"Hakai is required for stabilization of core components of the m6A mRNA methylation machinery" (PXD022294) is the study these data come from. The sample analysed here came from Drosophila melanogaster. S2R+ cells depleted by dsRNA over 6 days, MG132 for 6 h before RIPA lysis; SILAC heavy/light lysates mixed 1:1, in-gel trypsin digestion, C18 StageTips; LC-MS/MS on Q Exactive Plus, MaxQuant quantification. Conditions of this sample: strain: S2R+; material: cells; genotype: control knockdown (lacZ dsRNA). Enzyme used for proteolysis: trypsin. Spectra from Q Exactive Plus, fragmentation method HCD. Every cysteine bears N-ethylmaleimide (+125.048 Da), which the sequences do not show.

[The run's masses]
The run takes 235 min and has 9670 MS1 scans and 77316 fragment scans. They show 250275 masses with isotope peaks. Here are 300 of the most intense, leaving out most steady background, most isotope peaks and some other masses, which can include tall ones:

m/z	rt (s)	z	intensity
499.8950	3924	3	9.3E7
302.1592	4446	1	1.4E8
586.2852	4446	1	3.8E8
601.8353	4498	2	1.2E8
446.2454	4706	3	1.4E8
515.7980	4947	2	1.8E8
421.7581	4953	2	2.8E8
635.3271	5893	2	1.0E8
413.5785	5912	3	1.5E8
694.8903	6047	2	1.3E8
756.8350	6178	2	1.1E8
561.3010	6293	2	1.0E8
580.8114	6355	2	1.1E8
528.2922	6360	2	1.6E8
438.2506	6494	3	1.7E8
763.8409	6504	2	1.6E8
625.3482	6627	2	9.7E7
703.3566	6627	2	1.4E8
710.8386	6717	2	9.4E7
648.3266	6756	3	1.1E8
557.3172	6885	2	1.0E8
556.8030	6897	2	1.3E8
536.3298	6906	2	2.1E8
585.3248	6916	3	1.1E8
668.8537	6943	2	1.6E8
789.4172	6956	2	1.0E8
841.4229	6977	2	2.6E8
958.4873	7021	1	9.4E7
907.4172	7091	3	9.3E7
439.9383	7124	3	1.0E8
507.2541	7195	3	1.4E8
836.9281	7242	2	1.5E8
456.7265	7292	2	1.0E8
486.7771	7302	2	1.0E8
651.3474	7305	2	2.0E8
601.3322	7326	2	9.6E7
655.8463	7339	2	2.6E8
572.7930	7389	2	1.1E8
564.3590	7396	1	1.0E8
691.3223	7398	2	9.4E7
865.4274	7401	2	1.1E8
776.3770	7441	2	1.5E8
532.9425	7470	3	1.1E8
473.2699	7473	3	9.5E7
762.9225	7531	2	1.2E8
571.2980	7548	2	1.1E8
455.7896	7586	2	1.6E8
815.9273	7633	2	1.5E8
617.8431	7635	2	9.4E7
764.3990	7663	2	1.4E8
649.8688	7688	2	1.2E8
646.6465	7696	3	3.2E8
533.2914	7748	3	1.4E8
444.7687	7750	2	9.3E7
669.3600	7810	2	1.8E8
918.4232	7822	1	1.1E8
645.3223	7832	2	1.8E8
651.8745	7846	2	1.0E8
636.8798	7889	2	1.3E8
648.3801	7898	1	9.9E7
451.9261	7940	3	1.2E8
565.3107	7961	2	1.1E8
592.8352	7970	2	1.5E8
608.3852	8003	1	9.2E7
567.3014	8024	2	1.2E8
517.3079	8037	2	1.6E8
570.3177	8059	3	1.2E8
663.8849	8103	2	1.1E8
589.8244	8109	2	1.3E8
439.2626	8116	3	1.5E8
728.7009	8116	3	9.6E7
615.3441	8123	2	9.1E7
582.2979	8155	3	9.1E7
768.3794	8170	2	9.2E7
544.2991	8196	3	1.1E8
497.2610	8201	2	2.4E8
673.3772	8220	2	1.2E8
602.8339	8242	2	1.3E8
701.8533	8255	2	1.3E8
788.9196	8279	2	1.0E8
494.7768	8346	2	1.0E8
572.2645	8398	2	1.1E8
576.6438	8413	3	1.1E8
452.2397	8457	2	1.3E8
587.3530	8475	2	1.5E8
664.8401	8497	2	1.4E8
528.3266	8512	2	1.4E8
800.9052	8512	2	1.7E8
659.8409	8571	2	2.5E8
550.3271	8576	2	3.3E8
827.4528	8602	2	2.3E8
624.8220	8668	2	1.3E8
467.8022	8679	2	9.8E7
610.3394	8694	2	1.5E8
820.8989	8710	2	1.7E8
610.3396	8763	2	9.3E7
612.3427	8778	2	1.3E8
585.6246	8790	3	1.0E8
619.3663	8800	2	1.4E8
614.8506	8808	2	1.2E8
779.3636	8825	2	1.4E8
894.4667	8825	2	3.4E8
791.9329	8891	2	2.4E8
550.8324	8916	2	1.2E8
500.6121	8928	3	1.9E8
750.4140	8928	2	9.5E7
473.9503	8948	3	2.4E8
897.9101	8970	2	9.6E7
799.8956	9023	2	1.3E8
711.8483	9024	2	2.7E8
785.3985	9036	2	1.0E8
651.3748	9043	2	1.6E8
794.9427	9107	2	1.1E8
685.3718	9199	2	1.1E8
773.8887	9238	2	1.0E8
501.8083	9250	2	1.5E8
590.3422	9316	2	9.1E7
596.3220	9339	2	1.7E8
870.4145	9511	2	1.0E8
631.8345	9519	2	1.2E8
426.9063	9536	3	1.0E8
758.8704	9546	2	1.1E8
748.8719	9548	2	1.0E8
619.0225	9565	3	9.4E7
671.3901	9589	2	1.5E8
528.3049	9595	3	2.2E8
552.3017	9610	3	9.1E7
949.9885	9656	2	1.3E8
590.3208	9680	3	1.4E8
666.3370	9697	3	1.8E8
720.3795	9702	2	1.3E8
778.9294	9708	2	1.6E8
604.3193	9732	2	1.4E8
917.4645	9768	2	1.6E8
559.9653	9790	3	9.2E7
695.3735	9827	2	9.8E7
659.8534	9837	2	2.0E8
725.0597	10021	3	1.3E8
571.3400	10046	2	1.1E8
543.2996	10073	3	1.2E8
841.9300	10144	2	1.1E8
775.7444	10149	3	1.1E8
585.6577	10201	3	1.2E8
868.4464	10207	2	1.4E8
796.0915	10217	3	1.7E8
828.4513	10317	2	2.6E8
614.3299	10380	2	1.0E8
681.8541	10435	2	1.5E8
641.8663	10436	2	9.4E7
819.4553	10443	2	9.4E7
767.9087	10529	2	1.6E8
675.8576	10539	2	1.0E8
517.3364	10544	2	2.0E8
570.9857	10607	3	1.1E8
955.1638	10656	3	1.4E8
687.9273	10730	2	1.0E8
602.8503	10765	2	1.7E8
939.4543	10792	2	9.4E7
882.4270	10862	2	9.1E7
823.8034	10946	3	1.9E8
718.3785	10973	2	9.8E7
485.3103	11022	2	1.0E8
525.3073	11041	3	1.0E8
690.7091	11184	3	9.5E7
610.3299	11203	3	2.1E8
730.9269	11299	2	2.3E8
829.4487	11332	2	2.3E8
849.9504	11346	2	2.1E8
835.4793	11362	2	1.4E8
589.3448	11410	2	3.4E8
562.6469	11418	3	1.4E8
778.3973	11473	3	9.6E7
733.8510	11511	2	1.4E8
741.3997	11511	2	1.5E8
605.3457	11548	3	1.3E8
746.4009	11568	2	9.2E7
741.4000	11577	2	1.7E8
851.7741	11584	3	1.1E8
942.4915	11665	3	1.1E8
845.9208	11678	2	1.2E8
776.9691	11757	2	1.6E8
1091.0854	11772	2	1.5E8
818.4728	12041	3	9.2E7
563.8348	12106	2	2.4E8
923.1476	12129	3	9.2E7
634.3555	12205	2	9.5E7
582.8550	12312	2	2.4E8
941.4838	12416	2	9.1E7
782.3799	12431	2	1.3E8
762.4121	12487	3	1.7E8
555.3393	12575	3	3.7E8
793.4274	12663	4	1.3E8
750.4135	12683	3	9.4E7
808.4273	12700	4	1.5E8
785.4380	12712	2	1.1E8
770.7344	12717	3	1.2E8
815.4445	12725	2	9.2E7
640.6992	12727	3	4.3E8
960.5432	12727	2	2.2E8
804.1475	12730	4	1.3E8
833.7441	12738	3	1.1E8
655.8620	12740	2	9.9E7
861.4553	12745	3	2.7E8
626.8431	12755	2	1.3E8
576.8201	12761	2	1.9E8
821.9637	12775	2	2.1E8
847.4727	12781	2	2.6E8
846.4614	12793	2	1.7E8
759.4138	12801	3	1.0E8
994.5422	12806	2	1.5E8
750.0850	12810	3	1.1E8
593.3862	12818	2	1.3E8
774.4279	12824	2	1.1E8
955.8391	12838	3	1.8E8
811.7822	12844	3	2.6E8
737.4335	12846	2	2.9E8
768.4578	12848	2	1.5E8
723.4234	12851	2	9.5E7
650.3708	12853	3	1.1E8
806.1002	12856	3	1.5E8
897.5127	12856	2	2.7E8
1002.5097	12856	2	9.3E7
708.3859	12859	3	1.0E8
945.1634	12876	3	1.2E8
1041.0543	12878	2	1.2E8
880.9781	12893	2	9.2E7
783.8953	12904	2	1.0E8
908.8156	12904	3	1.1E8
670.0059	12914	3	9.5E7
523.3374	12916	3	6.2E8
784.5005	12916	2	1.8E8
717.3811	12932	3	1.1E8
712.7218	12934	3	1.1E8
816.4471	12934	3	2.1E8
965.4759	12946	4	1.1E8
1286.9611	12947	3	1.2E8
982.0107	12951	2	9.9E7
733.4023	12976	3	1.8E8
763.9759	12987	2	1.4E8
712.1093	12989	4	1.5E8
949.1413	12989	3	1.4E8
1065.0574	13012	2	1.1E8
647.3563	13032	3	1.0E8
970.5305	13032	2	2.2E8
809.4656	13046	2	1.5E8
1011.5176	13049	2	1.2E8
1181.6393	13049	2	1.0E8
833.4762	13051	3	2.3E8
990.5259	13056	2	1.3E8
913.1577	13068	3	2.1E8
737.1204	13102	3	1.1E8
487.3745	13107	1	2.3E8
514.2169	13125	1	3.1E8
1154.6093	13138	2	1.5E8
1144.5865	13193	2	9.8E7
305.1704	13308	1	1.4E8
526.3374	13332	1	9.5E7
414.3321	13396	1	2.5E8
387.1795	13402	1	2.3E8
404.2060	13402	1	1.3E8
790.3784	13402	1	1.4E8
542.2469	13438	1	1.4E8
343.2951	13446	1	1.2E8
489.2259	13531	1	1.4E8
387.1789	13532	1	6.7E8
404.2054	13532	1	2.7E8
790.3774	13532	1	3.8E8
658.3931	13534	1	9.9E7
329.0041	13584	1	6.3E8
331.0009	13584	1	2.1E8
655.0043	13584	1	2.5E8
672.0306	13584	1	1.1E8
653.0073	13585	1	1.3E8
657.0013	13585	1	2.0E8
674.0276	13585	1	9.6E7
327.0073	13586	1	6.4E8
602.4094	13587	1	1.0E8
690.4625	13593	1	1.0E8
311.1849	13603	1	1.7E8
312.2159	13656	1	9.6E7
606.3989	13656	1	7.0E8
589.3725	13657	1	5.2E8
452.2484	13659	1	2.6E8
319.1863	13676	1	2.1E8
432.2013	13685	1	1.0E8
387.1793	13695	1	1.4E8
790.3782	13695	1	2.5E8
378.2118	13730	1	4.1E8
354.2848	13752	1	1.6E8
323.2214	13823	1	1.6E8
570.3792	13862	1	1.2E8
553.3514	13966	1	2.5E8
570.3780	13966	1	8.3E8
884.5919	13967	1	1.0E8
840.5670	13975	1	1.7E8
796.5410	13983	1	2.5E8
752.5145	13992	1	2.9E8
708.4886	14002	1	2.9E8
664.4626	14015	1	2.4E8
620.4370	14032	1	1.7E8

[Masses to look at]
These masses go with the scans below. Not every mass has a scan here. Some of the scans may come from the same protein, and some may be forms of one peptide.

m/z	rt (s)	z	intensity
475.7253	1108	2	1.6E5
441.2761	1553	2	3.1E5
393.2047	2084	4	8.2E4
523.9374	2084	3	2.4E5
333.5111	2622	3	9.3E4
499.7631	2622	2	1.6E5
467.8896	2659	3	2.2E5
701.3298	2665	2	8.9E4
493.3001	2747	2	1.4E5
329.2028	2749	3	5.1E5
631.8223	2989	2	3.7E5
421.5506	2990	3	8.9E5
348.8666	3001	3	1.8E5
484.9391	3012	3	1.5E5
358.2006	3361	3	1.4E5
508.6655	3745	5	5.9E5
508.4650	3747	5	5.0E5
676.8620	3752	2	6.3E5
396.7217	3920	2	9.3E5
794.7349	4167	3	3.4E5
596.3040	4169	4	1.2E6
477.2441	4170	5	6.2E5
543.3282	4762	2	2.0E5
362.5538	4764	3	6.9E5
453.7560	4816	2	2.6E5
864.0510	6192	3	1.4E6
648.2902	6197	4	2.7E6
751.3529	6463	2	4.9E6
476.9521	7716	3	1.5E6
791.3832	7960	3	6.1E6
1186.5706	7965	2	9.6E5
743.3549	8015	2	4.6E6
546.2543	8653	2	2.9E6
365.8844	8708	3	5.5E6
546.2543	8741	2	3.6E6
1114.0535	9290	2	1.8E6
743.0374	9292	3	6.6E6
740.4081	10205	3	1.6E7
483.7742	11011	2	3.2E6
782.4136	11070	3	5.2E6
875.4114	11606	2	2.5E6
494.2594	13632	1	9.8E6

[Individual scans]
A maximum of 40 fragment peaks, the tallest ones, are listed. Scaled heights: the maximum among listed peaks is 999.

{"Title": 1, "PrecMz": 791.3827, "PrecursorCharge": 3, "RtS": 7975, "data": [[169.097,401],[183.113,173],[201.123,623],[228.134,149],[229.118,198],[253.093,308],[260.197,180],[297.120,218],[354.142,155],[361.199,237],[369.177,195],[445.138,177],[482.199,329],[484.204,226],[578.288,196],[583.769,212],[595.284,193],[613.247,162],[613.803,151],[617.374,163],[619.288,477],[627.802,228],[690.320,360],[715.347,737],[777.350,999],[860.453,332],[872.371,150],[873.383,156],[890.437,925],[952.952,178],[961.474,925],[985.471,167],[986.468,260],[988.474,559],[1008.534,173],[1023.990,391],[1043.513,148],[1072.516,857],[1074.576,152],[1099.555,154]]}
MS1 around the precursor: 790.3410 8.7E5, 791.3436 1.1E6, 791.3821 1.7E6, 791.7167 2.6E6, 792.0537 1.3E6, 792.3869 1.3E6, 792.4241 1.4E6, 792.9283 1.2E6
Fragment assignments: y2 = 361.199 | y4 = 619.288 | y5 = 690.320 | y6 = 777.350 | y7 = 890.437 | y8 = 961.474 | y16++ = 952.952 | y17++ = 988.474 | y18++ = 1023.990 | y19++ = 1072.516 | y19+++ = 715.347 | b2 = 229.118 | b11-H2O++ = 583.769 | a2 = 201.123 | internal PA = 169.097 | internal NL = 228.134 | internal PAAE = 369.177 | internal PAAED = 484.204 | internal PAAEDE = 613.247
Likeliest peptide: EVPAAEDEKTNNLALSAEEWR 99%

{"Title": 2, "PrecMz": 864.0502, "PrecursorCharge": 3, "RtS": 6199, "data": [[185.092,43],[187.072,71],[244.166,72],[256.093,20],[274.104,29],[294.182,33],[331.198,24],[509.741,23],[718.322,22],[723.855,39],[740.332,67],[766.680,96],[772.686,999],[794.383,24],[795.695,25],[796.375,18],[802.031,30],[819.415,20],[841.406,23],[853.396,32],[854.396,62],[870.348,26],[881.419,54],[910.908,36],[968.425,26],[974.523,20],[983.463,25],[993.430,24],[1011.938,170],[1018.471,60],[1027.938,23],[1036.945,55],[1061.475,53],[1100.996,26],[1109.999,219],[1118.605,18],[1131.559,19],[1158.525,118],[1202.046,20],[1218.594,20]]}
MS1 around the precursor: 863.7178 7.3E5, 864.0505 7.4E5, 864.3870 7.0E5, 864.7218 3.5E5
Fragment assignments: y2 = 244.166 | y3 = 331.198 | y6 = 794.383 | y7 = 881.419 | y8 = 1018.471 | y8++ = 509.741 | y9 = 1131.559 | y10 = 1218.594 | y12++ = 723.855 | y15++ = 853.396 | y16++ = 910.908 | y17++ = 968.425 | y18++ = 1011.938 | y19++ = 1061.475 | y20++ = 1109.999 | y21++ = 1158.525 | y21+++ = 772.686 | y22++ = 1202.046 | b2 = 187.072 | b3 = 274.104 | y20-H2O++ = 1100.996 | b3-H2O = 256.093 | internal SP = 185.092 | internal PPV = 294.182
Likeliest peptide: DASPPVSDDGSDVESLHSYHYSPK picked at isotope +1 99%

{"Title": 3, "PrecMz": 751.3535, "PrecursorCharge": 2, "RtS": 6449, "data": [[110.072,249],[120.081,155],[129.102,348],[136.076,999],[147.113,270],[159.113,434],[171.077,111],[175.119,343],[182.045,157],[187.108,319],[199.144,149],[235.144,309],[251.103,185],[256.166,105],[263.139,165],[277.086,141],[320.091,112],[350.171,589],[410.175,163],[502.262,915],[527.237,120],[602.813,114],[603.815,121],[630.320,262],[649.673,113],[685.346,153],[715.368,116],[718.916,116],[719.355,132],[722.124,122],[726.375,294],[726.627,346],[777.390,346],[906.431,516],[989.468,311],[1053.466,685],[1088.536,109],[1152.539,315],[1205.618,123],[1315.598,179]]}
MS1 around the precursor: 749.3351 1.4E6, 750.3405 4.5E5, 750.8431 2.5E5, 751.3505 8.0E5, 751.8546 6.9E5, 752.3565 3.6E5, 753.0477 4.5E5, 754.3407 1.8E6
Fragment assignments: y1 = 175.119 | y4 = 502.262 | y5 = 630.320 | y6 = 777.390 | y7 = 906.431 | y8 = 1053.466 | y8++ = 527.237 | y9 = 1152.539 | y10 = 1315.598 | b2 = 187.108 | b3 = 350.171 | y8-CH4SO = 989.468 | y9-CH4SO = 1088.536 | a2 = 159.113 | precursor-CH4SO++ = 719.355 | internal VY-CO = 235.144 | internal VY = 263.139 | internal M[Oxidation]E = 277.086 | internal YVM[Oxidation] = 410.175 | immonium F = 120.081 | immonium Y = 136.076
Likeliest peptide: SVYVM[Oxidation]EFQPTER 99%

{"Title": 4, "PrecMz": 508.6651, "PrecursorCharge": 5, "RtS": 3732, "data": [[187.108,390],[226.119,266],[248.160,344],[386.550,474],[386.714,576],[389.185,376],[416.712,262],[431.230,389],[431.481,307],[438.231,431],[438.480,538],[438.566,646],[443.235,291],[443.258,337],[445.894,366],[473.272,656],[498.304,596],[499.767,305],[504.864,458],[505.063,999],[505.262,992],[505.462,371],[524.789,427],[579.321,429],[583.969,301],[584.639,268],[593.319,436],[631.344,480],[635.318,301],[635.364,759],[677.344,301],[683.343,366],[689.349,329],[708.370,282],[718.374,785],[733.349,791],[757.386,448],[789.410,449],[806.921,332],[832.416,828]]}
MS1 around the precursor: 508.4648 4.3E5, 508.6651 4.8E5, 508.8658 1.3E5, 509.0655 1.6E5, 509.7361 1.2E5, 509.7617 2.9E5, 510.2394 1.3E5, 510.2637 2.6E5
Fragment assignments: y2 = 248.160 | y4 = 473.272 | y6 = 631.344 | y7 = 718.374 | y8 = 789.410 | y13++ = 677.344 | y17+++ = 635.318 | b4 = 498.304 | b5 = 635.364 | b6++ = 386.714 | b7++ = 443.258 | b8++ = 524.789 | b9++ = 593.319 | b10+++ = 438.566 | b12++ = 757.386 | b12+++ = 505.262 | b13++ = 806.921 | b14+++ = 583.969 | b18+++ = 689.349 | precursor-H2O^5 = 504.864 | precursor-NH3^5 = 505.063 | internal PQ = 226.119
Likeliest peptide: REVLHHIYHQAEVHASGTPQTK picked at isotope +1 99%

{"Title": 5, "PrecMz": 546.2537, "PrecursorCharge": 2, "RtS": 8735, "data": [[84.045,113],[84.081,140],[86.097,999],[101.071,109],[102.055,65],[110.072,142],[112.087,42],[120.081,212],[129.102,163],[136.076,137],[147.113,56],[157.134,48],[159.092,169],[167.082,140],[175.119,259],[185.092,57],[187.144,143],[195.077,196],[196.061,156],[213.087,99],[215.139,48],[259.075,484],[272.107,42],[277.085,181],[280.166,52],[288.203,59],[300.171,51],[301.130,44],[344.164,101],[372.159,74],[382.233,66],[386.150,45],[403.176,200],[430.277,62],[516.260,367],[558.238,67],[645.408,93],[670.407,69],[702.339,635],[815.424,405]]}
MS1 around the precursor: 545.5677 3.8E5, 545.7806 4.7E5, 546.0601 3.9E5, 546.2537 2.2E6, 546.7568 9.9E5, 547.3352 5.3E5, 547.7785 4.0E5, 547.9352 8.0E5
Fragment assignments: y1 = 175.119 | y2 = 403.176 | y3 = 516.260 | y4 = 702.339 | y5 = 815.424 | b2 = 277.085 | y2-NH3 = 386.150 | b2-CH4SO = 213.087 | b2-H2O = 259.075 | b3-H2O = 372.159 | b4-H2O = 558.238 | a1 = 102.055 | internal IW = 300.171 | immonium E-H2O = 84.045 | immonium L/I = 86.097 | immonium R-NH3 = 112.087 | immonium W = 159.092
Likeliest peptide: EM[Oxidation]IWLCR 99%

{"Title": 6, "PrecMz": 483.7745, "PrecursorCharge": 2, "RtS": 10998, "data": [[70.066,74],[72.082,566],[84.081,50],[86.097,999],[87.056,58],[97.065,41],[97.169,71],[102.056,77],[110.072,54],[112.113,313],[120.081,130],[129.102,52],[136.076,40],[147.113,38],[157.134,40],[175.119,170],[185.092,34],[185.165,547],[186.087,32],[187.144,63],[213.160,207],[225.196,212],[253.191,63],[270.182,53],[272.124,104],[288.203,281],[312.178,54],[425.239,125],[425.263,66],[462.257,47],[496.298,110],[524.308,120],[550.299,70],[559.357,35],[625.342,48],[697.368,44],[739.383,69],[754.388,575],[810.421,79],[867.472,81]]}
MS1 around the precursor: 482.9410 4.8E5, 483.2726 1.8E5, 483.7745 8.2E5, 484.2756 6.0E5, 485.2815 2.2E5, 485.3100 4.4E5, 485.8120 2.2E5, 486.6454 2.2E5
Fragment assignments: y1 = 175.119 | y2 = 288.203 | y4 = 550.299 | y5 = 697.368 | y6 = 754.388 | y7 = 867.472 | b2 = 213.160 | b3 = 270.182 | y7-H2O++ = 425.239 | a2 = 185.165 | immonium V = 72.082 | immonium L/I = 86.097 | immonium F = 120.081
Likeliest peptide: VLGFFDLR 99%

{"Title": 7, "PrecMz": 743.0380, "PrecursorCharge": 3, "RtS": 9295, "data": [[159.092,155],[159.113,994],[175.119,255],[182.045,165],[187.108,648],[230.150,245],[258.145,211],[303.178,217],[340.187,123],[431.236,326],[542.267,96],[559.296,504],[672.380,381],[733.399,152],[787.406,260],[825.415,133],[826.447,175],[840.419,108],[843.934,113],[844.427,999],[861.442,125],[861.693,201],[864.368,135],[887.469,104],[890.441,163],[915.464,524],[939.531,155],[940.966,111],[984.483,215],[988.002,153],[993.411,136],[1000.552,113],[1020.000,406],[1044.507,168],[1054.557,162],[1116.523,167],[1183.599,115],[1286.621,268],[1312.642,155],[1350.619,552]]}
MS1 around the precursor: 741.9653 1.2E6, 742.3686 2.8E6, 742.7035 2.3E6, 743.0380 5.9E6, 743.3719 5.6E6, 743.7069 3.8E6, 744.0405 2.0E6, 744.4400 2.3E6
Fragment assignments: y1 = 175.119 | y2 = 303.178 | y3 = 431.236 | y4 = 559.296 | y5 = 672.380 | y6 = 787.406 | y7 = 844.427 | y8 = 915.464 | y9 = 1044.507 | b2 = 230.150 | b7 = 826.447 | b8 = 939.531 | b9 = 1054.557 | b10 = 1183.599 | b11 = 1312.642 | y4-NH3 = 542.267 | internal PLE = 340.187 | immonium W = 159.092
Likeliest peptide: TKPLEWALDEEAGDLQQQR 99%

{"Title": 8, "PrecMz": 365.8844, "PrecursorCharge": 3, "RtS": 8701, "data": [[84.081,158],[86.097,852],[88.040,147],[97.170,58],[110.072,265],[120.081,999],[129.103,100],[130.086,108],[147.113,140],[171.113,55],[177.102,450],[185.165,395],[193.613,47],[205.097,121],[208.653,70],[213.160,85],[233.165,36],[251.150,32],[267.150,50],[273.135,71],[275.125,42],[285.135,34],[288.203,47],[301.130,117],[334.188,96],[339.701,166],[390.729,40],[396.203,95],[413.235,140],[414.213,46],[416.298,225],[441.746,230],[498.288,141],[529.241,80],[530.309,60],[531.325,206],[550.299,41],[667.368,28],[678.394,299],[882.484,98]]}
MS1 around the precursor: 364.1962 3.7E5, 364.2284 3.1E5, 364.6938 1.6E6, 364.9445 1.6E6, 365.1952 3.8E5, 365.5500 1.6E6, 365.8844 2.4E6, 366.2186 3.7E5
Fragment assignments: y1 = 147.113 | y3 = 416.298 | y3++ = 208.653 | y4 = 531.325 | y5 = 678.394 | y5++ = 339.701 | y6++ = 413.235 | y7 = 882.484 | y7++ = 441.746 | y8++ = 498.288 | b2 = 213.160 | y1-H2O = 129.103 | y1-NH3 = 130.086 | a2 = 185.165 | internal LG = 171.113 | internal GF-CO = 177.102 | internal GF = 205.097 | immonium K-NH3 = 84.081 | immonium L/I = 86.097 | immonium D = 88.040 | immonium F = 120.081
Likeliest peptide: VLGFFDLRK picked at isotope +1 99%

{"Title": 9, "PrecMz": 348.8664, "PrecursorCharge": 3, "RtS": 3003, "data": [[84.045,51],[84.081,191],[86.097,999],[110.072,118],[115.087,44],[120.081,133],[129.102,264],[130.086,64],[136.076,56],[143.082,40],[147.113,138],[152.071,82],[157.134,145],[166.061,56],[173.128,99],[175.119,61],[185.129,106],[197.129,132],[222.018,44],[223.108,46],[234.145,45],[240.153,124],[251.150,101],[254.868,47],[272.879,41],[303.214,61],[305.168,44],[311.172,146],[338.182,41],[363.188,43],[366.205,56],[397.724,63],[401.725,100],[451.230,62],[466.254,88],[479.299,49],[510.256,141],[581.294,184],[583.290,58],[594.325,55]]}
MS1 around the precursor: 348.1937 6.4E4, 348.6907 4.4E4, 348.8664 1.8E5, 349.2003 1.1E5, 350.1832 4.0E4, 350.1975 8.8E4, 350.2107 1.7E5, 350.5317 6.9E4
Fragment assignments: y1 = 147.113 | y4 = 479.299 | y4++ = 240.153 | y5 = 594.325 | y7++ = 397.724 | y8++ = 466.254 | y8+++ = 311.172 | b2 = 251.150 | b3 = 338.182 | y1-H2O = 129.102 | y1-NH3 = 130.086 | immonium K-NH3 = 84.081 | immonium L/I = 86.097 | immonium H = 110.072 | immonium F = 120.081
Likeliest peptide: LHSLDGFKK 99%

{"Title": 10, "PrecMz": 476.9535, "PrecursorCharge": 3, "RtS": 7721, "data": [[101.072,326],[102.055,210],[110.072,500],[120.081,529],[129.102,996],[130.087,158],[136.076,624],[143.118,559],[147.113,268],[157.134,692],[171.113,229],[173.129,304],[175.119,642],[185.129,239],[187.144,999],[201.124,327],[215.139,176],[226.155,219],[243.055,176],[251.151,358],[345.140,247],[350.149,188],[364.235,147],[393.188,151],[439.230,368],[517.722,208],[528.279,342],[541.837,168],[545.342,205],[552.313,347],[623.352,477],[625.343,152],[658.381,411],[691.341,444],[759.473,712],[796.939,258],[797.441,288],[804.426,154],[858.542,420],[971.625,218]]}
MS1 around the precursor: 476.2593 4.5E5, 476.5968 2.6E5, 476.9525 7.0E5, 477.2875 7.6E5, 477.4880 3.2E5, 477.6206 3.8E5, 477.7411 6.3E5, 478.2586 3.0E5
Fragment assignments: y1 = 175.119 | y4 = 545.342 | y6 = 759.473 | y7 = 858.542 | y8 = 971.625 | y11++ = 658.381 | b2 = 201.124 | y9-NH3++ = 541.837 | a2 = 173.129 | internal SEQ = 345.140 | immonium Q = 101.072 | immonium E = 102.055
Likeliest peptide: LSEQLVTLELKR 99%

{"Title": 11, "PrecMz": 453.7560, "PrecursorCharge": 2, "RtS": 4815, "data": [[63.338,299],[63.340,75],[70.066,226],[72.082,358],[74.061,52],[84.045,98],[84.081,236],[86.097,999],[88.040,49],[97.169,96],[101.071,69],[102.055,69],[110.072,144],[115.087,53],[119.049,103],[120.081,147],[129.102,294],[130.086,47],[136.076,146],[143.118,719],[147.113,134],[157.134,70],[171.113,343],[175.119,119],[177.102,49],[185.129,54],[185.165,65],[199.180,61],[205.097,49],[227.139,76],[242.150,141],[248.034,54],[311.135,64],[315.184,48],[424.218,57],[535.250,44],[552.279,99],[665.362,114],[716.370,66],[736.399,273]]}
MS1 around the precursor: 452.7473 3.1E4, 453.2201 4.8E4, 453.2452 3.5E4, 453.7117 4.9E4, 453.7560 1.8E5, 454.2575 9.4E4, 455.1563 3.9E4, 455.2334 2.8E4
Fragment assignments: y1 = 147.113 | y3 = 424.218 | y4 = 552.279 | y5 = 665.362 | y6 = 736.399 | b2 = 171.113 | b3 = 242.150 | y1-H2O = 129.102 | y1-NH3 = 130.086 | y4-NH3 = 535.250 | a2 = 143.118 | internal LA-CO = 157.134 | internal LA = 185.129 | immonium Q-NH3 = 84.045 | immonium K-NH3 = 84.081 | immonium L/I = 86.097 | immonium Q = 101.071 | immonium Y = 136.076
Likeliest peptide: GLALQNYK 99%

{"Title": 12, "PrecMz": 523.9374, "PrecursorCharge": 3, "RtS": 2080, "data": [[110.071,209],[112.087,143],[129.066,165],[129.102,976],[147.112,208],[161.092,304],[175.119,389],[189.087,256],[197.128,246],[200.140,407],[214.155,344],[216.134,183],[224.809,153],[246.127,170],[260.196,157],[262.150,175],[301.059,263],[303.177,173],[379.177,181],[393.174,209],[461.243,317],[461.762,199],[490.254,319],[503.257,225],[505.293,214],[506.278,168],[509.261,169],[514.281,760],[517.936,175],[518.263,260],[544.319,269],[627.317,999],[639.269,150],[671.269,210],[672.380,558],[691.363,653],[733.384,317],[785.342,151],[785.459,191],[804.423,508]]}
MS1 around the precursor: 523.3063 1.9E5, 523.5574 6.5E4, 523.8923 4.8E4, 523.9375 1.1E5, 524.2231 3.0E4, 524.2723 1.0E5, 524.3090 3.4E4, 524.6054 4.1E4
Fragment assignments: y1 = 175.119 | y2 = 303.177 | y4 = 544.319 | y5 = 672.380 | y6 = 785.459 | y7++ = 461.762 | y10++ = 627.317 | y11++ = 691.363 | y11+++ = 461.243 | y12+++ = 490.254 | b2 = 189.087 | b7 = 785.342 | b7++ = 393.174 | a2 = 161.092 | precursor-H2O+++ = 517.936 | precursor-NH3+++ = 518.263 | internal SK = 216.134 | immonium H = 110.071 | immonium R-NH3 = 112.087
Likeliest peptide: TSKSEDHLQQIQR 99%

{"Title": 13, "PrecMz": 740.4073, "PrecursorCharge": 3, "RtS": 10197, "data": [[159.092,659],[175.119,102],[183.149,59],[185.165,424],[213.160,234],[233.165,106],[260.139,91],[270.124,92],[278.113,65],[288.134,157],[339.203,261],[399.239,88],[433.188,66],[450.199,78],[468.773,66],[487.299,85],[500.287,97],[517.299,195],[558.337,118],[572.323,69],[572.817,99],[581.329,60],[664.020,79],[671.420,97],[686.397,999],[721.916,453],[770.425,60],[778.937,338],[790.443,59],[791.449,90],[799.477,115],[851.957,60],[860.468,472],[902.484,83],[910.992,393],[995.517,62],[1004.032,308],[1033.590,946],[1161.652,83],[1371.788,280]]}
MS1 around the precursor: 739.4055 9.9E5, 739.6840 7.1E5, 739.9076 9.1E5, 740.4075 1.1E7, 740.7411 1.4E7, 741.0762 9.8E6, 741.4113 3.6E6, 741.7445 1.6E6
Fragment assignments: y1 = 175.119 | y4 = 487.299 | y5 = 558.337 | y6 = 671.420 | y7 = 799.477 | y8++ = 468.773 | y9 = 1033.590 | y9++ = 517.299 | y10 = 1161.652 | y10++ = 581.329 | y12 = 1371.788 | y12++ = 686.397 | y13++ = 721.916 | y14++ = 778.937 | y15++ = 860.468 | y16++ = 910.992 | y17++ = 1004.032 | b2 = 213.160 | b3 = 399.239 | b4 = 500.287 | b16++ = 902.484 | y10-NH3++ = 572.817 | y14-NH3++ = 770.425 | y15-NH3++ = 851.957 | y17-NH3++ = 995.517 | a2 = 185.165 | internal WT-CO = 260.139 | internal WT-H2O = 270.124 | internal YN = 278.113 | internal WT = 288.134 | internal PLQ = 339.203 | internal TYNA = 450.199 | immonium W = 159.092
Likeliest peptide: IVWTYNAPLQPHQLAALQR 99%

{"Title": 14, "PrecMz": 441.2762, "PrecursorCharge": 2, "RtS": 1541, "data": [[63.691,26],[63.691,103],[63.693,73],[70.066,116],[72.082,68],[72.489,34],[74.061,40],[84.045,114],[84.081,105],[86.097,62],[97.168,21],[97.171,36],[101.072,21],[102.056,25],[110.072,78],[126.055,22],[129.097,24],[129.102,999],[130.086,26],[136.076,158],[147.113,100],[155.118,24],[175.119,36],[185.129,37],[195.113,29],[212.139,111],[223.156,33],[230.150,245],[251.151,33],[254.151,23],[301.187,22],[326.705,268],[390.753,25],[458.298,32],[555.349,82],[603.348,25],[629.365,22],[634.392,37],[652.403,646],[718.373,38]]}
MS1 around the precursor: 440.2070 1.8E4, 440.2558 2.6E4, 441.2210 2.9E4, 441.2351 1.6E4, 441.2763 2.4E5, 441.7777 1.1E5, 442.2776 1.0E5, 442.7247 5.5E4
Fragment assignments: y1 = 147.113 | y4 = 458.298 | y5 = 555.349 | y6 = 652.403 | y6++ = 326.705 | y7++ = 390.753 | b2 = 230.150 | b6 = 634.392 | y1-H2O = 129.102 | y1-NH3 = 130.086 | b2-H2O = 212.139 | a1 = 74.061 | internal PP = 195.113 | immonium P = 70.066 | immonium K-NH3 = 84.081 | immonium L/I = 86.097
Likeliest peptide: TKPPPLTK 99%

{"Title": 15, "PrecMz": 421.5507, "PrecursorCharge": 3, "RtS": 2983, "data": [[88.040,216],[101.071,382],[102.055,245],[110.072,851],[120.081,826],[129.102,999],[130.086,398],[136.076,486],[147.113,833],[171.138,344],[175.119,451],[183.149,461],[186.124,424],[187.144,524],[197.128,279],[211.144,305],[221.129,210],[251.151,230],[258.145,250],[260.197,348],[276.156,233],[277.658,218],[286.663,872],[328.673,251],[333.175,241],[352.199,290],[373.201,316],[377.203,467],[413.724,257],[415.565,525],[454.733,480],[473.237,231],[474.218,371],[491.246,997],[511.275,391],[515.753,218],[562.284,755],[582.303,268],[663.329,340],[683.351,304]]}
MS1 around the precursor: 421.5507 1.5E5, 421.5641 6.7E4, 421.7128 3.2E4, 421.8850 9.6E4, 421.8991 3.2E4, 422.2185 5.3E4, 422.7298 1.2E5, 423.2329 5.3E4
Fragment assignments: y1 = 147.113 | y2 = 276.156 | y3 = 377.203 | y4 = 491.246 | y5 = 562.284 | y6 = 663.329 | b3 = 352.199 | y1-H2O = 129.102 | y1-NH3 = 130.086 | y2-H2O = 258.145 | y4-H2O = 473.237 | y4-NH3 = 474.218 | y9-H2O++ = 515.753 | b2-H2O = 197.128 | b5-H2O = 582.303 | b6-H2O = 683.351 | a2 = 187.144 | internal LH = 251.151 | immonium E = 102.055 | immonium H = 110.072 | immonium F = 120.081
Likeliest peptide: TLHTFTANTEK 99%

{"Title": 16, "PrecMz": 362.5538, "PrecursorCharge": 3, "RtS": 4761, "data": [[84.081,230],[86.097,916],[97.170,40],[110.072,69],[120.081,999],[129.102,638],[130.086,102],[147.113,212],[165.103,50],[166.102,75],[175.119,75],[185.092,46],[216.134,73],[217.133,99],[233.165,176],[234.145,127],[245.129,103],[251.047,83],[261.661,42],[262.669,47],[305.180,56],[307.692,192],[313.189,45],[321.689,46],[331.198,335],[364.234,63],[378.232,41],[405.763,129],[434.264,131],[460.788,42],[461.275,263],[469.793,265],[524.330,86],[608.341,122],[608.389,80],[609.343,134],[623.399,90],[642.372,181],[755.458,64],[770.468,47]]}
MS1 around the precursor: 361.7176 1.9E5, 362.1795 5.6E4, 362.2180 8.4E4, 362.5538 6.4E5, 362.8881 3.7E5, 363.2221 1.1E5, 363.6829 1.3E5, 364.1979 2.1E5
Fragment assignments: y1 = 147.113 | y2 = 234.145 | y3 = 331.198 | y3++ = 166.102 | y7++ = 405.763 | y8++ = 469.793 | b5 = 642.372 | b5++ = 321.689 | b6 = 755.458 | b6++ = 378.232 | y1-H2O = 129.102 | y1-NH3 = 130.086 | y2-H2O = 216.134 | y3-H2O = 313.189 | y8-H2O++ = 460.788 | internal PS = 185.092 | immonium K-NH3 = 84.081 | immonium L/I = 86.097 | immonium F = 120.081
Likeliest peptide: FQRPLLPSK 99%

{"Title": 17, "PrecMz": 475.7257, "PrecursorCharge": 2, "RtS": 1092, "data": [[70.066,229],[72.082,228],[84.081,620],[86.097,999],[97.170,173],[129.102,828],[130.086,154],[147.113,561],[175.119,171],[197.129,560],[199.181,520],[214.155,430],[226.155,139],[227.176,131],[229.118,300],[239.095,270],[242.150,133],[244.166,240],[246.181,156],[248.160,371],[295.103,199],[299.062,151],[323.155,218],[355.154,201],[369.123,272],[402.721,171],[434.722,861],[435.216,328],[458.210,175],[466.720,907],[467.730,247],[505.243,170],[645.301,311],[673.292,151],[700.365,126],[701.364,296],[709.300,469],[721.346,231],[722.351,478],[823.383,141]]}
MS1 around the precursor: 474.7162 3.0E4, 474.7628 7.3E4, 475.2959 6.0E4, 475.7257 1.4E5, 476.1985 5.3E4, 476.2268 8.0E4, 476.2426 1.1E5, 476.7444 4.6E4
Fragment assignments: y1 = 147.113 | y2 = 244.166 | y4 = 505.243 | y6 = 709.300 | y6++ = 355.154 | b2 = 242.150 | y1-H2O = 129.102 | y1-NH3 = 130.086 | y2-H2O = 226.155 | y6-CH4SO = 645.301 | y6-CH4SO++ = 323.155 | a2 = 214.155 | precursor-H2O++ = 466.720 | immonium P = 70.066 | immonium K-NH3 = 84.081 | immonium L/I = 86.097
Likeliest peptide: QIGM[Oxidation]M[Oxidation]NPK 65%

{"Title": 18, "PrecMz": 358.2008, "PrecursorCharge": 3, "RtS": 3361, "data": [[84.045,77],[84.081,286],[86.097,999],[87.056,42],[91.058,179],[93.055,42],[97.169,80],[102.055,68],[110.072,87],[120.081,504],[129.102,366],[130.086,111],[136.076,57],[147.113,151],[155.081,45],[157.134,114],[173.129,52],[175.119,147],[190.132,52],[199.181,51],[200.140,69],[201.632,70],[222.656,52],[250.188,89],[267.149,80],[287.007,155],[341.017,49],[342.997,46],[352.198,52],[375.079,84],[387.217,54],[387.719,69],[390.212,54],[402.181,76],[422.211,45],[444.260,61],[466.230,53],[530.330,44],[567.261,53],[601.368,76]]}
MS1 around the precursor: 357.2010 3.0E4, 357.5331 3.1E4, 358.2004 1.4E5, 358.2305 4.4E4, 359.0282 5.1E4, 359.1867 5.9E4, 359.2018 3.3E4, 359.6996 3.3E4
Fragment assignments: y1 = 147.113 | y4 = 466.230 | b7++ = 390.212 | y1-H2O = 129.102 | y1-NH3 = 130.086 | precursor-H2O+++ = 352.198 | immonium K-NH3 = 84.081 | immonium L/I = 86.097 | immonium H = 110.072 | immonium F = 120.081
Likeliest peptide: RLHSLDGFK 90%

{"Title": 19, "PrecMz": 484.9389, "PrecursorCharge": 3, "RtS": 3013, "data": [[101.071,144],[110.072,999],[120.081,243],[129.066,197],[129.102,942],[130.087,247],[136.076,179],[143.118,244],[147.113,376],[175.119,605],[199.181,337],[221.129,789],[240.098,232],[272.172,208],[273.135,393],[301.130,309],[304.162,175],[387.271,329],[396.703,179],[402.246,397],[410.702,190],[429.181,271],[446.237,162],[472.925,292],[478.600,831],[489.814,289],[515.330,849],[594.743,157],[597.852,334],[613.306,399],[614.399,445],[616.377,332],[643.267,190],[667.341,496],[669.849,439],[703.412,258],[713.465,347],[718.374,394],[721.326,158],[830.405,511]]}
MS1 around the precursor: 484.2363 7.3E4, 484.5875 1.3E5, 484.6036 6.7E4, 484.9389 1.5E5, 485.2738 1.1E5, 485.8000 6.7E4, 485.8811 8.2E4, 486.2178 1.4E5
Fragment assignments: y1 = 175.119 | y3 = 402.246 | y4 = 515.330 | y5 = 614.399 | y6 = 713.465 | y8++ = 489.814 | y10++ = 597.852 | b2-H2O = 240.098 | b6-H2O = 721.326 | b7-H2O++ = 410.702 | precursor-H2O+++ = 478.600 | immonium Q = 101.071 | immonium H = 110.072
Likeliest peptide: EQSEHKVVIQVR picked at isotope +1 99%

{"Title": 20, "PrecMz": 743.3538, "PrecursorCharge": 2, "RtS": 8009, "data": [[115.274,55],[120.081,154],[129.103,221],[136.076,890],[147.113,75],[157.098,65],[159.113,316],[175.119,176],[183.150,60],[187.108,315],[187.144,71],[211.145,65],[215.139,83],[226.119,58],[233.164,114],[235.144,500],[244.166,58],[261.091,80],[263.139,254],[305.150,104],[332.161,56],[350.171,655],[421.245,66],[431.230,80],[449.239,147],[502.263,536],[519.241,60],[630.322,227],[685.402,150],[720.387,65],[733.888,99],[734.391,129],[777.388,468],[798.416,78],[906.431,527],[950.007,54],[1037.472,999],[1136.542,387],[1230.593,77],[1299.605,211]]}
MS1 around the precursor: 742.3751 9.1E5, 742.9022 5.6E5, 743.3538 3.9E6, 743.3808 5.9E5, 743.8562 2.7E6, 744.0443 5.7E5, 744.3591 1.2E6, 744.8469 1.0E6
Against scan 3, the neutral mass is about 16.00 Da lighter. Recurring here: that scan's b2, b3, y1, y4, y5, y6 and y7. Shifted by that mass, divided by the ion's charge: that scan's y8 to 1037.472, y8++ to 519.241, y9 to 1136.542, y10 to 1299.605.
Fragment assignments: y1 = 175.119 | y4 = 502.263 | y5 = 630.322 | y6 = 777.388 | y7 = 906.431 | y8 = 1037.472 | y8++ = 519.241 | y9 = 1136.542 | y10 = 1299.605 | b2 = 187.108 | b3 = 350.171 | b4 = 449.239 | b3-H2O = 332.161 | b4-H2O = 431.230 | a2 = 159.113 | a4 = 421.245 | internal QP = 226.119 | internal VY-CO = 235.144 | internal ME = 261.091 | internal VY = 263.139 | immonium F = 120.081 | immonium Y = 136.076
Likeliest peptide: SVYVMEFQPTER 99%

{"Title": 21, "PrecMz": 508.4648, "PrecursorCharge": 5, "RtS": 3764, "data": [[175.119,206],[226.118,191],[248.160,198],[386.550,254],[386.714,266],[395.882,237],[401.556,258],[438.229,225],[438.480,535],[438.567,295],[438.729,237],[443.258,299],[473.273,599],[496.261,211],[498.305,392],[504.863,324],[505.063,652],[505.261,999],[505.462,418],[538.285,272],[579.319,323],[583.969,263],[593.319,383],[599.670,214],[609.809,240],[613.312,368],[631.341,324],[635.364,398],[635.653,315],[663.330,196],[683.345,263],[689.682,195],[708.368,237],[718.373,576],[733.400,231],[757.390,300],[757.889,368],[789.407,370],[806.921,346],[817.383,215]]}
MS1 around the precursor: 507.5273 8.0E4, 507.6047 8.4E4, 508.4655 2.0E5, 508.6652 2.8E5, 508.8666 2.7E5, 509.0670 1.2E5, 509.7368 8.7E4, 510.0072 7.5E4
Fragment assignments: y2 = 248.160 | y4 = 473.273 | y6 = 631.341 | y7 = 718.373 | y8 = 789.407 | y12++ = 613.312 | b4 = 498.305 | b5 = 635.364 | b6++ = 386.714 | b7++ = 443.258 | b9++ = 593.319 | b9+++ = 395.882 | b10+++ = 438.567 | b12++ = 757.390 | b12+++ = 505.261 | b13++ = 806.921 | b13+++ = 538.285 | b14+++ = 583.969 | precursor-H2O^5 = 504.863 | precursor-NH3^5 = 505.063 | internal PQ = 226.118 | b12++ M+1 = 757.889
Likeliest peptide: REVLHHIYHQAEVHASGTPQTK 99%

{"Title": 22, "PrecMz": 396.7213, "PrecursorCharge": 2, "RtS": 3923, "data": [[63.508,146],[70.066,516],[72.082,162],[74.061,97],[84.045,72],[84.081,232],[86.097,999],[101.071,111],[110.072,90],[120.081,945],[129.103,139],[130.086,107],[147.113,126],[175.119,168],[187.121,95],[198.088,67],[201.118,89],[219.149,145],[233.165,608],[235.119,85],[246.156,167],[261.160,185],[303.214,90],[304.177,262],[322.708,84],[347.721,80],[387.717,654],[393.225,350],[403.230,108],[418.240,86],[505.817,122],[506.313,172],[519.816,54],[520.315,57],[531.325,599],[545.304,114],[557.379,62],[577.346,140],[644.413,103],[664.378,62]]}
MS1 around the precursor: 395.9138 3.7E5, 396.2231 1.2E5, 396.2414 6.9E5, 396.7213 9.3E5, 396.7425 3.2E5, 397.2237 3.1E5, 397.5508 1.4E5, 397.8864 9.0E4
Fragment assignments: y1 = 175.119 | y2 = 246.156 | y3 = 393.225 | y4 = 506.313 | y5 = 577.346 | y6 = 664.378 | b2-H2O = 198.088 | a1 = 101.071 | precursor-H2O++ = 387.717 | internal LF-CO = 233.165 | internal LF = 261.160 | immonium Q-NH3 = 84.045 | immonium L/I = 86.097 | immonium F = 120.081
Likeliest peptide: QSALFAR 99%

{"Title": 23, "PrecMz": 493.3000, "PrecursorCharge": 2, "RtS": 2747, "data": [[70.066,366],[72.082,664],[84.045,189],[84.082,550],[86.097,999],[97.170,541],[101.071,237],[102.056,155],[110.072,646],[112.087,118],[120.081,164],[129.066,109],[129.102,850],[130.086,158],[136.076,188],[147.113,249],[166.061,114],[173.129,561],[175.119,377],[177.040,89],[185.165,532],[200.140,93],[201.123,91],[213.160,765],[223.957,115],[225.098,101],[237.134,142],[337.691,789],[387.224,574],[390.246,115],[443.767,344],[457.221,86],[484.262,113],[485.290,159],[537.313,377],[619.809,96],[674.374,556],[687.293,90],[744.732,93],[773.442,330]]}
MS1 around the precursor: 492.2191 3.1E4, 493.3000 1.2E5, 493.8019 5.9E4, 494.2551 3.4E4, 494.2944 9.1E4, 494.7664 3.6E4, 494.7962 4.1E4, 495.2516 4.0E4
Fragment assignments: y1 = 175.119 | y3 = 390.246 | y4 = 537.313 | y5 = 674.374 | y5++ = 337.691 | y6 = 773.442 | y6++ = 387.224 | y7++ = 443.767 | b2 = 213.160 | a2 = 185.165 | internal VH = 237.134 | immonium V = 72.082 | immonium K-NH3 = 84.082 | immonium L/I = 86.097 | immonium H = 110.072 | immonium R-NH3 = 112.087 | immonium F = 120.081
Likeliest peptide: VLVHFSKR 98%

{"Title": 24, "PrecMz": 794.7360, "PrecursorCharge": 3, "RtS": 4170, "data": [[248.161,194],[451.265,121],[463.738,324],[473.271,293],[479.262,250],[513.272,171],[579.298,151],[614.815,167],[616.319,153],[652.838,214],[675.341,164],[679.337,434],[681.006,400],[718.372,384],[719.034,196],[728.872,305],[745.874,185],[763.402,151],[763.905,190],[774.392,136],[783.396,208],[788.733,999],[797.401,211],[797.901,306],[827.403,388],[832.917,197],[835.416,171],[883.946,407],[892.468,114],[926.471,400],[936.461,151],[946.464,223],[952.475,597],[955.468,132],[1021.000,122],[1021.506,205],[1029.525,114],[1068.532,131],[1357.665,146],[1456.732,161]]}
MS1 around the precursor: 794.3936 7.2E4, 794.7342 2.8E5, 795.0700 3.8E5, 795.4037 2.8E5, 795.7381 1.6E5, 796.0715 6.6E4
Against scan 21, this peptide measures about 156.10 Da lighter. Shared peaks include scan 21's y2, y4 and y7. Shifted by that mass, divided by the ion's charge: that scan's b5 to 479.262 (b4 here), b12++ to 679.337 (b11++ here), b13++ to 728.872 (b12++ here).
Fragment assignments: y2 = 248.161 | y4 = 473.271 | y7 = 718.372 | y9 = 926.471 | y9++ = 463.738 | y10++ = 513.272 | y14++ = 745.874 | y15++ = 827.403 | y16++ = 883.946 | y17++ = 952.475 | y18++ = 1021.000 | y18+++ = 681.006 | b4 = 479.262 | b5 = 616.319 | b7 = 892.468 | b8 = 1029.525 | b9++ = 579.298 | b10++ = 614.815 | b11 = 1357.665 | b11++ = 679.337 | b12 = 1456.732 | b12++ = 728.872 | b13++ = 797.401 | b14++ = 832.917 | b17++ = 955.468 | y19-H2O++ = 1068.532 | b17-H2O++ = 946.464 | a4 = 451.265 | precursor-H2O+++ = 788.733 | b13++ M+1 = 797.901 | y18++ M+1 = 1021.506
Likeliest peptide: EVLHHIYHQAEVHASGTPQTK 99%

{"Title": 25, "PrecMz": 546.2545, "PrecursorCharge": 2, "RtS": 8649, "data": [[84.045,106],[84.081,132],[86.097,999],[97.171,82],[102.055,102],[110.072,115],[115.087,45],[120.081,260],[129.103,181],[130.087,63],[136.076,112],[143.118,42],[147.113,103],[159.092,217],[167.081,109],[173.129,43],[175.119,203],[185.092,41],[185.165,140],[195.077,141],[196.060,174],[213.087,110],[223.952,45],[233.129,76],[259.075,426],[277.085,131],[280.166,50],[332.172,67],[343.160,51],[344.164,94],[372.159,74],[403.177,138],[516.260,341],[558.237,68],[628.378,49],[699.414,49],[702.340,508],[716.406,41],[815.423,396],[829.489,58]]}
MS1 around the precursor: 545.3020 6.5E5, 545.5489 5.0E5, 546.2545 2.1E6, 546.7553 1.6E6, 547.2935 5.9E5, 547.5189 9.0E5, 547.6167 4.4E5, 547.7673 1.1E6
The same precursor as scan 5. Recurring here: that scan's b2, y1, y2, y3, y4 and y5.
Fragment assignments: y1 = 175.119 | y2 = 403.177 | y3 = 516.260 | y4 = 702.340 | y5 = 815.423 | b2 = 277.085 | y4-NH3++ = 343.160 | b2-CH4SO = 213.087 | b2-H2O = 259.075 | b3-H2O = 372.159 | b4-H2O = 558.237 | a1 = 102.055 | immonium E-H2O = 84.045 | immonium L/I = 86.097 | immonium W = 159.092
Likeliest peptide: EM[Oxidation]IWLCR 99%

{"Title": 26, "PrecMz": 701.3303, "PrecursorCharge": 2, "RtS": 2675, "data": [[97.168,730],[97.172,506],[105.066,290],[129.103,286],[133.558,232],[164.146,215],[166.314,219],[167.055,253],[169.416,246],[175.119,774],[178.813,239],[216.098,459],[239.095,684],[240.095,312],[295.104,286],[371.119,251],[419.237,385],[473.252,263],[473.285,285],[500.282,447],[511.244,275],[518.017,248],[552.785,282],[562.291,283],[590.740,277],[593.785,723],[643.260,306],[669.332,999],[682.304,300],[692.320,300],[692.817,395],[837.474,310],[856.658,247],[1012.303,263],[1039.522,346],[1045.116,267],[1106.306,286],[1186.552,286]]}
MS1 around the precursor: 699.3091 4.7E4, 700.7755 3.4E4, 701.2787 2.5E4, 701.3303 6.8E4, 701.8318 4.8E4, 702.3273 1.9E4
Fragment assignments: y1 = 175.119 | y4 = 473.285 | y7 = 837.474 | y7++ = 419.237 | y9 = 1039.522 | y10 = 1186.552 | y10++ = 593.785 | b2 = 216.098 | precursor-CH4SO++ = 669.332 | precursor-H2O++ = 692.320 | precursor-NH3++ = 692.817
Likeliest peptide: SQM[Oxidation]SDNLHNAIR 90%

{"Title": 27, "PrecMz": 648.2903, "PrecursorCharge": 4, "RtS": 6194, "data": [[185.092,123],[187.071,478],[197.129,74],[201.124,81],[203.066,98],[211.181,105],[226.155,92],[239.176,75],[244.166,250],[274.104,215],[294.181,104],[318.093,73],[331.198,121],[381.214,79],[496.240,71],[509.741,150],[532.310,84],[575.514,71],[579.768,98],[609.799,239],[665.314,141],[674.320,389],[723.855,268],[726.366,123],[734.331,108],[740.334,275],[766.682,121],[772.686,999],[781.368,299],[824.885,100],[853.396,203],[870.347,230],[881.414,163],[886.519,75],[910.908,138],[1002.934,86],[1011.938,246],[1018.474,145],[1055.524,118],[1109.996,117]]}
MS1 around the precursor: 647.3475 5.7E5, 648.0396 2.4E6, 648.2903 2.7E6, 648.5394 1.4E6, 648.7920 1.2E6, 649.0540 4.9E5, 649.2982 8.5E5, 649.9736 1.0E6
Fragment assignments: y2 = 244.166 | y3 = 331.198 | y7 = 881.414 | y8 = 1018.474 | y8++ = 509.741 | y10++ = 609.799 | y11++ = 674.320 | y12++ = 723.855 | y13++ = 781.368 | y14++ = 824.885 | y15++ = 853.396 | y16++ = 910.908 | y18++ = 1011.938 | y20++ = 1109.996 | y20+++ = 740.334 | y21+++ = 772.686 | y21++++ = 579.768 | b2 = 187.071 | b3 = 274.104 | y2-H2O = 226.155 | y11-H2O++ = 665.314 | y18-H2O++ = 1002.934 | internal SP = 185.092 | internal PV = 197.129 | internal SL = 201.124 | internal SD = 203.066 | internal PPV = 294.181 | internal SDD = 318.093 | internal SPPV = 381.214 | internal PPVSD = 496.240
Likeliest peptide: DASPPVSDDGSDVESLHSYHYSPK picked at isotope +1 99%

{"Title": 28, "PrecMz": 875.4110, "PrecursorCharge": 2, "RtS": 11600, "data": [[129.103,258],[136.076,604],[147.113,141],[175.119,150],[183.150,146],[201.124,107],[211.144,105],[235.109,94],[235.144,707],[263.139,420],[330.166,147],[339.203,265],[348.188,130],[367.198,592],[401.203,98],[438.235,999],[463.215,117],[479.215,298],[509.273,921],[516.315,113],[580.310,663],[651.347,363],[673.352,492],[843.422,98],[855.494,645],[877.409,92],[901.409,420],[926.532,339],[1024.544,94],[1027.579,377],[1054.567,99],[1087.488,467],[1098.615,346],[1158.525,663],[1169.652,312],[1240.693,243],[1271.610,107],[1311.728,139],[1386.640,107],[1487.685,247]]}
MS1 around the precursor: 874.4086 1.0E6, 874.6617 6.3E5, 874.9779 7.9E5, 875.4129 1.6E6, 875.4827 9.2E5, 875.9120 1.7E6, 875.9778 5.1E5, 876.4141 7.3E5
Fragment assignments: y1 = 147.113 | y3 = 348.188 | y4 = 463.215 | y6 = 673.352 | y7 = 901.409 | y8 = 1087.488 | y9 = 1158.525 | y10 = 1271.610 | y11 = 1386.640 | y12 = 1487.685 | b2 = 263.139 | b4 = 479.215 | y1-H2O = 129.103 | a2 = 235.144 | internal TDI = 330.166 | internal TDIA = 401.203 | immonium Y = 136.076
Likeliest peptide: YVTDIAWCPLDSNK 99%

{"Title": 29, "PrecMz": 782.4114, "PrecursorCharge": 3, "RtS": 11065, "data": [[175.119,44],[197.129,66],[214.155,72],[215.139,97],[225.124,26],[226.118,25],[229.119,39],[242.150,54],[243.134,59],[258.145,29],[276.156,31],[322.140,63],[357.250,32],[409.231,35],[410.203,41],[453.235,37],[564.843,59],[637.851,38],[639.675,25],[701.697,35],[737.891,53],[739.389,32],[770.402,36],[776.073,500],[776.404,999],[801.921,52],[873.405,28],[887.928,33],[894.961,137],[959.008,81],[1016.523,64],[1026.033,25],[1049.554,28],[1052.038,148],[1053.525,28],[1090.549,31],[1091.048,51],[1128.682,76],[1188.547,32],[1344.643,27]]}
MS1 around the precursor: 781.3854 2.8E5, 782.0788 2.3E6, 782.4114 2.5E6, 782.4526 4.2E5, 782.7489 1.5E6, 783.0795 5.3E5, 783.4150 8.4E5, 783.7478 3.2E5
Fragment assignments: y2 = 276.156 | y11++ = 637.851 | y13++ = 737.891 | y14++ = 801.921 | y15++ = 894.961 | y16++ = 959.008 | y17++ = 1016.523 | y18++ = 1052.038 | y18+++ = 701.697 | y19+++ = 739.389 | b2 = 242.150 | y2-H2O = 258.145 | b2-NH3 = 225.124 | b4-H2O = 410.203 | b18-H2O++ = 1026.033 | b19-H2O++ = 1090.549 | b19-NH3++ = 1091.048 | a2 = 214.155 | precursor-H2O+++ = 776.073 | precursor-NH3+++ = 776.404 | internal LT-H2O = 197.129 | internal LT = 215.139 | internal EL = 243.134
Likeliest peptide: QLADKWQAELTSVREELAEK picked at isotope +1 90%

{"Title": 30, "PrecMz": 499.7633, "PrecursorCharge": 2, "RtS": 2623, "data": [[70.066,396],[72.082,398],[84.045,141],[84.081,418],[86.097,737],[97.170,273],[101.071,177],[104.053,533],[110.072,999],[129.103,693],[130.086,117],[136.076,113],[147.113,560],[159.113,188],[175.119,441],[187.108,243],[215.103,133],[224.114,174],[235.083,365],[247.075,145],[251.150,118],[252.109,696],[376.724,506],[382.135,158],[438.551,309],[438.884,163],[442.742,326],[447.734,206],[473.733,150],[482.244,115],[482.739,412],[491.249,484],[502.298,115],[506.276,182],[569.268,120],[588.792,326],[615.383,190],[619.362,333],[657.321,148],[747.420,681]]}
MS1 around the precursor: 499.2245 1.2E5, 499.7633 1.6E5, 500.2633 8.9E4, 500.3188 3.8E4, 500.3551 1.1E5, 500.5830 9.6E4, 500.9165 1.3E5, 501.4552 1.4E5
Fragment assignments: y1 = 175.119 | y4 = 506.276 | y5 = 619.362 | y6 = 747.420 | y7++ = 442.742 | b2 = 252.109 | b2-NH3 = 235.083 | a2 = 224.114 | precursor-NH3++ = 491.249 | immonium V = 72.082 | immonium Q-NH3 = 84.045 | immonium L/I = 86.097 | immonium Q = 101.071 | immonium M = 104.053 | immonium H = 110.072
Likeliest peptide: NHQLTMVR 99%

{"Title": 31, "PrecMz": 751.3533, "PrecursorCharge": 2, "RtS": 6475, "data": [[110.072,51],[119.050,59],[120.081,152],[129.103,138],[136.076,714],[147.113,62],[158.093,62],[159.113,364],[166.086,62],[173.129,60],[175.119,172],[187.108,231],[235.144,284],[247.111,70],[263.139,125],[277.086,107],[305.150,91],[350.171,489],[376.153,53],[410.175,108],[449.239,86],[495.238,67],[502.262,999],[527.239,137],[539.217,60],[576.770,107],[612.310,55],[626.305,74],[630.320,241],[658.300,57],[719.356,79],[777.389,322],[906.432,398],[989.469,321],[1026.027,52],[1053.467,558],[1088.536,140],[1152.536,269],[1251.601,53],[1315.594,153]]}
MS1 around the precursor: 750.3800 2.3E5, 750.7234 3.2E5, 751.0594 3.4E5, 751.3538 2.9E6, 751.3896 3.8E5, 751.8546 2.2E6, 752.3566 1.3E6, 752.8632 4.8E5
The same precursor as scan 3 and at about the same time. Shared peaks include scan 3's y4, y5, y6, y7, y8, y8++, y9 and y10.
Fragment assignments: y1 = 175.119 | y4 = 502.262 | y5 = 630.320 | y6 = 777.389 | y7 = 906.432 | y8 = 1053.467 | y8++ = 527.239 | y9 = 1152.536 | y9++ = 576.770 | y10 = 1315.594 | y10++ = 658.300 | b2 = 187.108 | b3 = 350.171 | b4 = 449.239 | y1-NH3 = 158.093 | y5-H2O = 612.310 | y8-CH4SO = 989.469 | y8-CH4SO++ = 495.238 | y9-CH4SO = 1088.536 | y10-CH4SO = 1251.601 | y10-CH4SO++ = 626.305 | a2 = 159.113 | precursor-CH4SO++ = 719.356 | internal VY-CO = 235.144 | internal VM[Oxidation] = 247.111 | internal VY = 263.139 | internal M[Oxidation]E = 277.086 | internal VM[Oxidation]E = 376.153 | internal YVM[Oxidation] = 410.175 | internal YVM[Oxidation]E = 539.217 | immonium F = 120.081 | immonium Y = 136.076
Likeliest peptide: SVYVM[Oxidation]EFQPTER 99%

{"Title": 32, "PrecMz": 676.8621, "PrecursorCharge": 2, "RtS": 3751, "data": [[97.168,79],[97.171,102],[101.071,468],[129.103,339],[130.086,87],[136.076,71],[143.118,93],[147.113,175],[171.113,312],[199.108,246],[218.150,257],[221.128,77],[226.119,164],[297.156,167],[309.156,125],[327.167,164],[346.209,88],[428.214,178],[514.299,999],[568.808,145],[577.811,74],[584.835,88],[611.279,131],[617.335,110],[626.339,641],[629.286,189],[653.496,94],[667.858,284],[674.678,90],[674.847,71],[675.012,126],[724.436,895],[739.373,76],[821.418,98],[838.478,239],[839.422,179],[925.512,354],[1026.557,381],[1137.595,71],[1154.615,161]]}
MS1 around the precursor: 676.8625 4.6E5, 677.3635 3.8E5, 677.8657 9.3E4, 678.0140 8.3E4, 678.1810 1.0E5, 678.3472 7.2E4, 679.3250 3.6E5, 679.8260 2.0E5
Fragment assignments: y1 = 147.113 | y2 = 218.150 | y3 = 346.209 | y5 = 514.299 | y7 = 724.436 | y8 = 838.478 | y9 = 925.512 | y10 = 1026.557 | y11 = 1154.615 | y11++ = 577.811 | y12++ = 626.339 | b2 = 199.108 | b3 = 327.167 | b4 = 428.214 | b6 = 629.286 | b8 = 839.422 | y1-H2O = 129.103 | y1-NH3 = 130.086 | y11-NH3 = 1137.595 | y11-H2O++ = 568.808 | y12-H2O++ = 617.335 | b3-H2O = 309.156 | b6-H2O = 611.279 | b8-H2O = 821.418 | a2 = 171.113 | precursor-H2O++ = 667.858 | internal PQ = 226.119 | internal PAQ = 297.156 | immonium Q = 101.071
Likeliest peptide: TPQTSNPLPAQAK 99%

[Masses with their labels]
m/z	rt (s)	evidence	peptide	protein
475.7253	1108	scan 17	QIGM[Oxidation]M[Oxidation]NPK (uncertain)	rig, if the peptide is right
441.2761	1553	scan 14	TKPPPLTK	rig
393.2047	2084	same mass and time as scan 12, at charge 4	TSKSEDHLQQIQR	Efa6
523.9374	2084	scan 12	TSKSEDHLQQIQR	Efa6
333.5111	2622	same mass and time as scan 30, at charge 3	NHQLTMVR	rig
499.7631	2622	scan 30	NHQLTMVR	rig
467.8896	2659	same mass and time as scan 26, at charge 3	SQM[Oxidation]SDNLHNAIR	Efa6
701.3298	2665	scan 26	SQM[Oxidation]SDNLHNAIR	Efa6
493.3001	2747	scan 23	VLVHFSKR	Efa6
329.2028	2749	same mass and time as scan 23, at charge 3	VLVHFSKR	Efa6
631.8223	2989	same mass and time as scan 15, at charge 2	TLHTFTANTEK	rig
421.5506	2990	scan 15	TLHTFTANTEK	rig
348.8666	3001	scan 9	LHSLDGFKK	Efa6
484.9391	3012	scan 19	EQSEHKVVIQVR picked at isotope +1	Efa6
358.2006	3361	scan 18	RLHSLDGFK	Efa6
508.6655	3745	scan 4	REVLHHIYHQAEVHASGTPQTK picked at isotope +1	rig
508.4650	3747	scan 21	REVLHHIYHQAEVHASGTPQTK	rig
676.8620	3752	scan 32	TPQTSNPLPAQAK	Efa6
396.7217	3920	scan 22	QSALFAR	rig
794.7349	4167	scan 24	EVLHHIYHQAEVHASGTPQTK	rig
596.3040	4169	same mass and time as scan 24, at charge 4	EVLHHIYHQAEVHASGTPQTK	rig
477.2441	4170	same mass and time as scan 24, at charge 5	EVLHHIYHQAEVHASGTPQTK	rig
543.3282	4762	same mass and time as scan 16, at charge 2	FQRPLLPSK	Efa6
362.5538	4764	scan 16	FQRPLLPSK	Efa6
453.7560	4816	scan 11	GLALQNYK	Efa6
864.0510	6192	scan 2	DASPPVSDDGSDVESLHSYHYSPK picked at isotope +1	Efa6
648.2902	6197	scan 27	DASPPVSDDGSDVESLHSYHYSPK picked at isotope +1	Efa6
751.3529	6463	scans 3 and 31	SVYVM[Oxidation]EFQPTER	rig
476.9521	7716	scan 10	LSEQLVTLELKR	Efa6
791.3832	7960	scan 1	EVPAAEDEKTNNLALSAEEWR	rig
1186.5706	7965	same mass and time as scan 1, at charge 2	EVPAAEDEKTNNLALSAEEWR	rig
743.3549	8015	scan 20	SVYVMEFQPTER	rig
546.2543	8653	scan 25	EM[Oxidation]IWLCR	rig
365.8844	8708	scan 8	VLGFFDLRK picked at isotope +1	rig
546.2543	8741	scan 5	EM[Oxidation]IWLCR	rig
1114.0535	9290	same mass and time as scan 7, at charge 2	TKPLEWALDEEAGDLQQQR	Efa6
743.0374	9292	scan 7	TKPLEWALDEEAGDLQQQR	Efa6
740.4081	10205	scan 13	IVWTYNAPLQPHQLAALQR	Efa6
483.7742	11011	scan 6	VLGFFDLR	rig
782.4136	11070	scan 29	QLADKWQAELTSVREELAEK picked at isotope +1	Mgtor
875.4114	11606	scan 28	YVTDIAWCPLDSNK	rig
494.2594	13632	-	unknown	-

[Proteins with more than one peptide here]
- Scans 1, 3, 4, 5, 6, 8, 14, 15, 20, 21, 22, 24, 25, 28, 30 and 31: 12 peptides of Gem-associated protein 5 (rig, Q86BY9). These scans cover residues 164-171, 217-237, 249-256, 394-415, 538-544, 676-684, 736-756, 765-776 and 780-790 of its 1235 residues. Scan 17 may belong here too.
- Scans 2, 7, 9, 10, 11, 12, 13, 16, 18, 19, 23, 26, 27 and 32: 13 peptides of PH and SEC7 domain-containing protein (Efa6, E1JIT7). These scans cover residues 75-86, 341-353, 683-695, 815-833, 1065-1076, 1113-1136, 1149-1158, 1213-1220, 1290-1308, 1383-1394, 1462-1470 and 1506-1513 of its 1601 residues.